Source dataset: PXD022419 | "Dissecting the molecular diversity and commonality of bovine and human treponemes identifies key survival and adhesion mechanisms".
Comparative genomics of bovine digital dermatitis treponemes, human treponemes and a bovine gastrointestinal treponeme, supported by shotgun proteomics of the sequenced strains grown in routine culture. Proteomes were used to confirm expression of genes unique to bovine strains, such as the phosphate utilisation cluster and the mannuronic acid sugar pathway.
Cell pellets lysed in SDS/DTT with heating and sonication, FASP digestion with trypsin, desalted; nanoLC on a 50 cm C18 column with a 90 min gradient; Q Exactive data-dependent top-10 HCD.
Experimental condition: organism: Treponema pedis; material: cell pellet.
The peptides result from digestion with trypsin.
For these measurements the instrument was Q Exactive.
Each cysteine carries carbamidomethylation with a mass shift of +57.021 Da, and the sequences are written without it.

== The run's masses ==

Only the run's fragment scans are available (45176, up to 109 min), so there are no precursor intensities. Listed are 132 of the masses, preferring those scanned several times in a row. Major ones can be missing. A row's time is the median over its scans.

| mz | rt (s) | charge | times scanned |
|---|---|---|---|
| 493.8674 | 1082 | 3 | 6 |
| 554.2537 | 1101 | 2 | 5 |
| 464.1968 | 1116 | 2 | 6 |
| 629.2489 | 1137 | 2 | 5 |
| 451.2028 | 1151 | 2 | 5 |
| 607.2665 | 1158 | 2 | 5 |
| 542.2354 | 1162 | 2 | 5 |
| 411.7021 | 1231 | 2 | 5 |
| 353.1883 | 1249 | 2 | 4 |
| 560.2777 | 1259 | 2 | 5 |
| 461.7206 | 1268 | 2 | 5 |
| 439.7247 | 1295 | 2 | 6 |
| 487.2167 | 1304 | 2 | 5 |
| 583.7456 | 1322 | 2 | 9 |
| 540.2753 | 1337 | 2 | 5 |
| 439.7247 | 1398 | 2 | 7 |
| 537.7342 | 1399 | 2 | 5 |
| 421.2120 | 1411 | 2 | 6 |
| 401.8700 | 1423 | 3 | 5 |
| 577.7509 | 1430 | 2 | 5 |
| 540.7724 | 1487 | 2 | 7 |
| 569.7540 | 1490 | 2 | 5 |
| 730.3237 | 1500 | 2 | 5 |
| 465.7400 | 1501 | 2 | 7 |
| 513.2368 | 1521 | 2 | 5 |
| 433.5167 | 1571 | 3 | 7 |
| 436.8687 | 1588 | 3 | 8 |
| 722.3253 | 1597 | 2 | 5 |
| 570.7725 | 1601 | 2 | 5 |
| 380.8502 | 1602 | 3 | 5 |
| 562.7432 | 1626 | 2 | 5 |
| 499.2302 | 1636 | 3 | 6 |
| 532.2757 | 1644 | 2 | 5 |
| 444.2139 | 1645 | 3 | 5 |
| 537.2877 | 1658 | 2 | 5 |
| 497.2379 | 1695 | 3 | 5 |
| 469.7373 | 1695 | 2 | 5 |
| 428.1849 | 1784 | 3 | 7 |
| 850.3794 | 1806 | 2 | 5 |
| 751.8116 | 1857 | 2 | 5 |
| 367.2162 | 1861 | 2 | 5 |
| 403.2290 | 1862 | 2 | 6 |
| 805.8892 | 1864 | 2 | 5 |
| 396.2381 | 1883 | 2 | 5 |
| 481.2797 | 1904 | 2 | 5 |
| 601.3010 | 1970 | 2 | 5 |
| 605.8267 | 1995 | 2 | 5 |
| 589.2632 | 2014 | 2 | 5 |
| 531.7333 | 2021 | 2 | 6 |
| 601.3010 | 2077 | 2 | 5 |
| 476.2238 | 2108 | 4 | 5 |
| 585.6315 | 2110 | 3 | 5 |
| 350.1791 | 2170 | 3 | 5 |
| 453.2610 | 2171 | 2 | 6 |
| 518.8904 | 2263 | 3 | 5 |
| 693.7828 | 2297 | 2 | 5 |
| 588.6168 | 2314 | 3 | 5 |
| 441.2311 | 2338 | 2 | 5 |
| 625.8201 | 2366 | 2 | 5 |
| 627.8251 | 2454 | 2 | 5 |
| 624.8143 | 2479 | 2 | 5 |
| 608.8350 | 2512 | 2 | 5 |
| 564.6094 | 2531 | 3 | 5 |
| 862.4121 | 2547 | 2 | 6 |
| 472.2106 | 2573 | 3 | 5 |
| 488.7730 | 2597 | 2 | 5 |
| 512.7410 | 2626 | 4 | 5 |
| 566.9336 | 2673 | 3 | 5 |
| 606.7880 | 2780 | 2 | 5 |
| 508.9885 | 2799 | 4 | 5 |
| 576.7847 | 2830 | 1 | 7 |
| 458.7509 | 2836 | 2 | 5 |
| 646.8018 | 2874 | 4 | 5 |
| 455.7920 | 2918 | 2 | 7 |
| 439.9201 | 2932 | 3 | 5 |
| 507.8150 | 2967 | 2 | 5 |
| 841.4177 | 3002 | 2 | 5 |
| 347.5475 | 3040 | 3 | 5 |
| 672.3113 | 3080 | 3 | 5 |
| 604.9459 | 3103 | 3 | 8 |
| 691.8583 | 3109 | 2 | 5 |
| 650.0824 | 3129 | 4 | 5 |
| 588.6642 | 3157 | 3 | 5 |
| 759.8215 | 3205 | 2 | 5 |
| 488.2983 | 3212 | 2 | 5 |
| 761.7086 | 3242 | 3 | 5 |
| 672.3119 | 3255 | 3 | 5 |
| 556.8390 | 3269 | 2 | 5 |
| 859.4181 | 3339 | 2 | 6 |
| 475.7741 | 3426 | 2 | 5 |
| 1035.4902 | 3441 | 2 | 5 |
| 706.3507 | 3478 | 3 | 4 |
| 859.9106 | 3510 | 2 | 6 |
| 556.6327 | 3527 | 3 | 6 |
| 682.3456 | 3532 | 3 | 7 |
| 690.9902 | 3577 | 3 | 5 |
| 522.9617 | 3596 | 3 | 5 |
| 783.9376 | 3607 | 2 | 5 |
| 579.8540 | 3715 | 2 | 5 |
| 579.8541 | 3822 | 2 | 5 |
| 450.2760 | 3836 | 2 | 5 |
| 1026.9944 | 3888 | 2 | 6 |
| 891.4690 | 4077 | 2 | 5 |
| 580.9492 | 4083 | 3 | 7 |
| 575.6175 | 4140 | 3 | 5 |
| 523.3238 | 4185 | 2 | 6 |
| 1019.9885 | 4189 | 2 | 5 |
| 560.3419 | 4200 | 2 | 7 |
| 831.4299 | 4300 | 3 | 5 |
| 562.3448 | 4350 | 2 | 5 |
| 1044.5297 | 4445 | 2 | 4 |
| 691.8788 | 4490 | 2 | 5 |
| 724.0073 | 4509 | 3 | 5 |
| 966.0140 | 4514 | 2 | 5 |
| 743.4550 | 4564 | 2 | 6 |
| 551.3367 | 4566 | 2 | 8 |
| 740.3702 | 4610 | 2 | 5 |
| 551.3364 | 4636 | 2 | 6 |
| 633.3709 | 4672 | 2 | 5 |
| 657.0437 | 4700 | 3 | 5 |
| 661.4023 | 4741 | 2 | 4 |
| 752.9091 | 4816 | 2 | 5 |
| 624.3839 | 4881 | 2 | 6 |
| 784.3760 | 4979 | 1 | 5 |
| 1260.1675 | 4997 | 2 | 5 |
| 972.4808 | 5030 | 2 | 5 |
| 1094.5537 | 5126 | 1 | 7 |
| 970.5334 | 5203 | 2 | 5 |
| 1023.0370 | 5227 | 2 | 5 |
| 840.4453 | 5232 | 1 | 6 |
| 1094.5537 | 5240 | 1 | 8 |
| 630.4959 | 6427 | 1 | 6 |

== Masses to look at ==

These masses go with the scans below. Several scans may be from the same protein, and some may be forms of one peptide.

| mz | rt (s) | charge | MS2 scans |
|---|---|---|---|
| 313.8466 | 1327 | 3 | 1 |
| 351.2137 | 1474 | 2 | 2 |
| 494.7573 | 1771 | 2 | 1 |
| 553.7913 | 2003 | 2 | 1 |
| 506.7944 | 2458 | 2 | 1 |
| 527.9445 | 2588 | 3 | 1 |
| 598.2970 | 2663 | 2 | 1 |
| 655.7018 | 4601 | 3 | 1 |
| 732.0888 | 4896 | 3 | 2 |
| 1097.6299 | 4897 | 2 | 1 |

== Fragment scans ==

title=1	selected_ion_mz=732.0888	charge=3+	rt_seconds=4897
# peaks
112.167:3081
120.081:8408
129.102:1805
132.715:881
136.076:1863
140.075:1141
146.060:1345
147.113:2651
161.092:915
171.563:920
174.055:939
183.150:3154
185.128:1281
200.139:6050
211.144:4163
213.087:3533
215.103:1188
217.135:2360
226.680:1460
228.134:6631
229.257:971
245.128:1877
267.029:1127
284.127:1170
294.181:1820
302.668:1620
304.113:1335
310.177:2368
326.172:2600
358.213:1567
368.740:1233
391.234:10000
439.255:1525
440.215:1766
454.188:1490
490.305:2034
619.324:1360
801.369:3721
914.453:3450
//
Peptide: NLNIESIAALNPDLILVPFK (high)
Peak labels: 120.081: F immonium, 129.102: y1-H2O, 147.113: y1, 200.139: a2, 228.134: b2, 294.181: y2, 326.172: int(PDL), 391.234: y3, 439.255: int(PDLI), 440.215: int(LNPD), 490.305: y4

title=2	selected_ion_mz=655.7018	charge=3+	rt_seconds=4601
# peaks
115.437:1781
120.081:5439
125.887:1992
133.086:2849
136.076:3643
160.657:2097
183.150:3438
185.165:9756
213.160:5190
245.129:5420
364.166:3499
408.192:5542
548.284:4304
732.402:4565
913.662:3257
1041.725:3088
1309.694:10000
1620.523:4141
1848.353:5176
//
Peptide: IVAPFYILTNTALAIGCK (low)
Peak labels: 120.081: F immonium, 136.076: Y immonium, 185.165: a2, 213.160: b2, 245.129: int(PF), 364.166: y3, 408.192: int(PFY), 548.284: y5, 732.402: y7

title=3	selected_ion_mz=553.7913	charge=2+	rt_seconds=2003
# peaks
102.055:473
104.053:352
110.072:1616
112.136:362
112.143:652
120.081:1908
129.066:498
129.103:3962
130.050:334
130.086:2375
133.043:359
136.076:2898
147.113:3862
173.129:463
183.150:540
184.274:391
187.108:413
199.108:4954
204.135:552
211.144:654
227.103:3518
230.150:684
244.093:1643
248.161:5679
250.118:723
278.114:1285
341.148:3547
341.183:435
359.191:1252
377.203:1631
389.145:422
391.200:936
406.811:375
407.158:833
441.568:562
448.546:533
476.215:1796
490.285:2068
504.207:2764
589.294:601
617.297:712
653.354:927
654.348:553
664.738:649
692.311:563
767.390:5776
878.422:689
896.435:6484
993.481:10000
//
Peptide: unassigned

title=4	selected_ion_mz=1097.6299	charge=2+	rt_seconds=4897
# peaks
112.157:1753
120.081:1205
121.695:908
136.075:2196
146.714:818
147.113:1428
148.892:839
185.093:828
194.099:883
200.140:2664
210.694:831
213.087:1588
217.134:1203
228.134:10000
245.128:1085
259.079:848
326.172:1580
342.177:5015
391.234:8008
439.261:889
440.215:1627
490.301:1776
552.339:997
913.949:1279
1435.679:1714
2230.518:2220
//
Same neutral mass as scan 1, in a different charge state and at about the same time. Recurring here: that scan's b2, y1, y3 and y4.
Peptide: NLNIESIAALNPDLILVPFK (high)
Peak labels: 120.081: F immonium, 147.113: y1, 185.093: int(PD-CO), 200.140: a2, 213.087: int(PD), 217.134: int(PF-CO), 228.134: b2, 245.128: int(PF), 326.172: int(PDL), 342.177: b3, 391.234: y3, 440.215: int(LNPD), 490.301: y4, 552.339: int(PDLIL)

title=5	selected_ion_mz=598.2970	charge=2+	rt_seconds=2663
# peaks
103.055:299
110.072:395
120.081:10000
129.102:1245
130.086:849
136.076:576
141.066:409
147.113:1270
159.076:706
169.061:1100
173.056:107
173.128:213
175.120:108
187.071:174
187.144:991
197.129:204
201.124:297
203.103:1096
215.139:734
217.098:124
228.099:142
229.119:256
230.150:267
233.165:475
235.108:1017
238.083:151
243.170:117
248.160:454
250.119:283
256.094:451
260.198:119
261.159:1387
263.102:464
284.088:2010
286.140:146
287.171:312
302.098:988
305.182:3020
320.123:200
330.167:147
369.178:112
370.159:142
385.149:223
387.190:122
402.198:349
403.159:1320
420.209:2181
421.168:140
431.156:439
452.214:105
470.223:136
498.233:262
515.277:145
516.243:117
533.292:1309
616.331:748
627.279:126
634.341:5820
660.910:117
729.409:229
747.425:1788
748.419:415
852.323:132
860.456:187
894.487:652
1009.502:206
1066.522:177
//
Peptide: EGDFITLDGTK (very high)
Peak labels: 120.081: F immonium, 129.102: y1-H2O, 130.086: y1-NH3, 147.113: y1, 159.076: a2, 169.061: b2-H2O, 173.056: int(GD), 187.071: b2, 187.144: int(IT-CO), 197.129: int(IT-H2O), 201.124: int(LD-CO), 215.139: int(IT), 229.119: int(LD), 230.150: y2-H2O, 233.165: int(FI-CO), 235.108: int(DF-CO), 248.160: y2, 261.159: int(FI), 263.102: int(DF), 284.088: b3-H2O, 286.140: int(LDG), 287.171: y3-H2O, 302.098: b3, 305.182: y3, 320.123: int(GDF), 330.167: int(TLD), 387.190: int(TLDG), 402.198: y4-H2O, 420.209: y4, 431.156: b4-H2O, 515.277: y5-H2O, 533.292: y5, 616.331: y6-H2O, 634.341: y6, 729.409: y7-H2O, 747.425: y7, 894.487: y8

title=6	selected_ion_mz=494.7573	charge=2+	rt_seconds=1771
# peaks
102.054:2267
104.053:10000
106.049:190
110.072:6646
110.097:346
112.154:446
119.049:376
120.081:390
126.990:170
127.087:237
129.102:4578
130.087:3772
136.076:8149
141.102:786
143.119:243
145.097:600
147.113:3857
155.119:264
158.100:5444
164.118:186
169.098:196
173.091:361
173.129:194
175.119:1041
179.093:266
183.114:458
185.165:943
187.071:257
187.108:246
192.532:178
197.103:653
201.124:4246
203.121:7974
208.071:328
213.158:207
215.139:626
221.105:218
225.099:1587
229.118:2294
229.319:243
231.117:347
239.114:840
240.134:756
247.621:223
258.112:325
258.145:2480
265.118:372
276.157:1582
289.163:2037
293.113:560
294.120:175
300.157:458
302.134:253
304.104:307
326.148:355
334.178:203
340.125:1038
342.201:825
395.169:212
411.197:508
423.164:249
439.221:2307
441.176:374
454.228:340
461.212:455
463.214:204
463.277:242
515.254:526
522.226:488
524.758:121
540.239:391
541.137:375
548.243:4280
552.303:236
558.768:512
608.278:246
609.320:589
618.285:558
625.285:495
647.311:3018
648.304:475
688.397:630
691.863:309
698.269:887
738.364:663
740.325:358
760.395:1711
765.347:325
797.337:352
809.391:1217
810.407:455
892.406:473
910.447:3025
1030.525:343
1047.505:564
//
Peptide: DIIVSGDGGR (very high)
Peak labels: 175.119: y1, 201.124: a2, 229.118: b2, 289.163: y3, 342.201: b3, 461.212: y5, 548.243: y6, 647.311: y7, 760.395: y8
Apparently also in the isolation window: MVDSHTAEGLYEK, charge 3, m/z 493.90; its peaks: 147.113: y1, 231.117: b2, 276.157: y2, 439.221: y3, 552.303: y4, 609.320: y5, 738.364: y6, 910.447: y8, 1047.505: y9

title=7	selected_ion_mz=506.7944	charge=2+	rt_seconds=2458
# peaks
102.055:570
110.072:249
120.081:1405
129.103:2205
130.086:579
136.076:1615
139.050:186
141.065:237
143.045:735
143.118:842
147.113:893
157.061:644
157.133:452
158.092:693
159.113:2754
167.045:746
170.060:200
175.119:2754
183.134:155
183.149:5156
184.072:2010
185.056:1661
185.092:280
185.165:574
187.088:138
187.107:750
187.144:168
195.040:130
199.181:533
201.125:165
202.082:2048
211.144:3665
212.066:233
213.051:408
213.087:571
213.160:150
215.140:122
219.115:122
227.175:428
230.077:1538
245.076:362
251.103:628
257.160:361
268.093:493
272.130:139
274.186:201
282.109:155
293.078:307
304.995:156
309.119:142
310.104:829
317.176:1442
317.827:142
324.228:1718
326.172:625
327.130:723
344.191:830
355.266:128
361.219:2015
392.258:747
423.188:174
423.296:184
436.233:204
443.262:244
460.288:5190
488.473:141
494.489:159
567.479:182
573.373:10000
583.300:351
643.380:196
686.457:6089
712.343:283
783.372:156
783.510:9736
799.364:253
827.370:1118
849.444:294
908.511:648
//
Peptide: NDPLLVSVR (very high)
Peak labels: 158.092: y1-NH3, 175.119: y1, 183.149: int(PL-CO), 185.092: int(DP-CO), 185.165: int(LV-CO), 199.181: int(LL-CO), 202.082: a2, 211.144: int(PL), 212.066: b2-H2O, 213.051: b2-NH3, 213.087: int(DP), 213.160: int(LV), 227.175: int(LL), 230.077: b2, 257.160: y2-NH3, 274.186: y2, 309.119: b3-H2O, 310.104: b3-NH3, 324.228: int(PLL), 326.172: int(DPL), 327.130: b3, 344.191: y3-NH3, 361.219: y3, 392.258: y7²⁺, 423.188: b4-NH3, 423.296: int(PLLV), 443.262: y4-NH3, 460.288: y4, 573.373: y5, 686.457: y6, 783.510: y7
Apparently also in the isolation window: SVDEFFNR, charge 2, m/z 507.24; its peaks: 187.107: b2, 436.233: y3, 583.300: y4, 712.343: y5, 827.370: y6

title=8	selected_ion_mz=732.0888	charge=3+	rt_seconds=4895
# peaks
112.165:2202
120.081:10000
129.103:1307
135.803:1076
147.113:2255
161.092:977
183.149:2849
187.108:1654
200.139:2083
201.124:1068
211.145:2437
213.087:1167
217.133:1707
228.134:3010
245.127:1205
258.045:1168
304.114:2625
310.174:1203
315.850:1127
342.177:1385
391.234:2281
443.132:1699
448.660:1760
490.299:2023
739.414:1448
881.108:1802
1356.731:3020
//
Same precursor as scan 1 and at about the same time. Shared peaks include that scan's b2, y1, y3 and y4.
Peptide: NLNIESIAALNPDLILVPFK (high)
Peak labels: 120.081: F immonium, 129.103: y1-H2O, 147.113: y1, 200.139: a2, 201.124: int(SI), 213.087: int(PD), 217.133: int(PF-CO), 228.134: b2, 245.127: int(PF), 342.177: b3, 391.234: y3, 490.299: y4

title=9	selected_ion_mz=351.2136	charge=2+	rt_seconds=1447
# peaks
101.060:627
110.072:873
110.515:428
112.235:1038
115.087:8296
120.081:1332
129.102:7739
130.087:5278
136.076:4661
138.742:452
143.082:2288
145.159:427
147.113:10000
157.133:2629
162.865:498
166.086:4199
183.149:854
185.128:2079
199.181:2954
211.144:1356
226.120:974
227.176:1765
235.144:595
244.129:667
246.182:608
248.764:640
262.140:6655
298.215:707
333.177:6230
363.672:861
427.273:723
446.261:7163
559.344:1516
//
Peptide: AALLADK (very high)
Peak labels: 115.087: a2, 129.102: y1-H2O, 130.087: y1-NH3, 143.082: b2, 147.113: y1, 157.133: int(AL-CO), 185.128: int(AL), 199.181: int(LL-CO), 227.176: int(LL), 244.129: y2-H2O, 262.140: y2, 298.215: int(ALL), 333.177: y3, 446.261: y4, 559.344: y5

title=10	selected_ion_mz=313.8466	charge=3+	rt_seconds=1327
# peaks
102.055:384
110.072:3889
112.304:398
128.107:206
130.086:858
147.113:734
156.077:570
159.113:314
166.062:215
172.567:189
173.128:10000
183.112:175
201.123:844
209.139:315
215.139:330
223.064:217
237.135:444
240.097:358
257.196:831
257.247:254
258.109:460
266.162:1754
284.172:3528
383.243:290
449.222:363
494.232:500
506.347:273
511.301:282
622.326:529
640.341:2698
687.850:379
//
Peptide: VSLEQVHK (very high)
Peak labels: 102.055: E immonium, 110.072: H immonium, 130.086: y1-NH3, 147.113: y1, 159.113: a2, 173.128: int(SL-CO), 183.112: int(SL-H2O), 201.123: int(SL), 209.139: int(VH-CO), 237.135: int(VH), 240.097: int(EQ-H2O), 258.109: int(EQ), 266.162: y2-H2O, 284.172: y2, 383.243: y3, 511.301: y4, 622.326: y5-H2O, 640.341: y5

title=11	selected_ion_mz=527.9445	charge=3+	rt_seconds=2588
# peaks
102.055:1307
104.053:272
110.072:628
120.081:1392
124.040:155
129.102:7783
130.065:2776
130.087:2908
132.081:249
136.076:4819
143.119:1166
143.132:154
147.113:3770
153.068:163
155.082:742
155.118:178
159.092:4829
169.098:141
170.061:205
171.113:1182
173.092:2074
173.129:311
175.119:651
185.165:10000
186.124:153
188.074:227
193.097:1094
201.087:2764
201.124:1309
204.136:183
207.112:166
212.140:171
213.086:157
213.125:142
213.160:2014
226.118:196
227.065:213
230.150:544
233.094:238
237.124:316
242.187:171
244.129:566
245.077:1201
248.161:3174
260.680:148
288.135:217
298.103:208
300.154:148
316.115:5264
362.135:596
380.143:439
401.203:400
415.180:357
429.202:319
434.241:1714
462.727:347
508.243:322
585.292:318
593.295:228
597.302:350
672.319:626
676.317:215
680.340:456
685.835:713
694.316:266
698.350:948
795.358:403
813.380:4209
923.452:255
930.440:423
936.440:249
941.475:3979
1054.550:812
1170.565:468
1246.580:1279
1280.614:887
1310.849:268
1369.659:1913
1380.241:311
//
Peptide: LVAEDIKDTYWTK (very high)
Peak labels: 102.055: E immonium, 129.102: y1-H2O, 130.087: y1-NH3, 136.076: Y immonium, 143.119: int(VA-CO), 147.113: y1, 159.092: W immonium, 171.113: int(VA), 173.092: int(AE-CO), 185.165: a2, 201.087: int(AE), 213.160: b2, 227.065: int(ED-H2O), 230.150: y2-H2O, 242.187: int(IK), 244.129: int(KD), 245.077: int(ED), 248.161: y2, 288.135: int(WT), 298.103: int(AED-H2O), 300.154: int(VAE), 316.115: int(AED), 362.135: int(DTY-H2O), 380.143: int(DTY), 415.180: int(VAED), 434.241: y3, 462.727: y7-NH3²⁺, 508.243: int(KDTY), 585.292: y9²⁺, 597.302: y4, 680.340: y5-H2O, 698.350: y5, 795.358: y6-H2O, 813.380: y6, 923.452: y7-H2O, 941.475: y7, 1054.550: y8, 1280.614: y10-H2O, 1369.659: y11

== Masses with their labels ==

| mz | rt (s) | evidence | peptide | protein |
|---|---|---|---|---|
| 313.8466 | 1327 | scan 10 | VSLEQVHK | Iron ABC transporter substrate-binding protein (S5ZRV8) |
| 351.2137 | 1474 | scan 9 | AALLADK | Pyruvate, phosphate dikinase (A0AA87NQM2) |
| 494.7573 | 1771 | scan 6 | DIIVSGDGGR | Iron ABC transporter substrate-binding protein (S5ZRV8) |
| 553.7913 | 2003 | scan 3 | unassigned | - |
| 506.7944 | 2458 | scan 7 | NDPLLVSVR | Pyruvate, phosphate dikinase (A0AA87NQM2) |
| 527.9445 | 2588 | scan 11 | LVAEDIKDTYWTK | Iron ABC transporter substrate-binding protein (S5ZRV8) |
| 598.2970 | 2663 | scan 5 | EGDFITLDGTK | Pyruvate, phosphate dikinase (A0AA87NQM2) |
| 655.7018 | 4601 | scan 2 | IVAPFYILTNTALAIGCK (uncertain) | Iron ABC transporter substrate-binding protein (S5ZRV8), if the peptide is right |
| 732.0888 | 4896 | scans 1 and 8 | NLNIESIAALNPDLILVPFK | Iron ABC transporter substrate-binding protein (S5ZRV8) |
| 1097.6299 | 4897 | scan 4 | NLNIESIAALNPDLILVPFK | Iron ABC transporter substrate-binding protein (S5ZRV8) |

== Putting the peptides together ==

- Scans 1, 4, 6, 8, 10 and 11: 4 peptides of Iron ABC transporter substrate-binding protein (TPE_0289, S5ZRV8, Treponema pedis). These scans cover residues 72-81, 105-124 and 222-242 of its 339 residues. Scan 2 may belong here too.
- Scans 5, 7 and 9: 3 peptides of Pyruvate, phosphate dikinase (HMPREF9195_01459, A0AA87NQM2, Treponema medium). These scans cover residues 90-98, 508-518 and 765-771 of its 920 residues.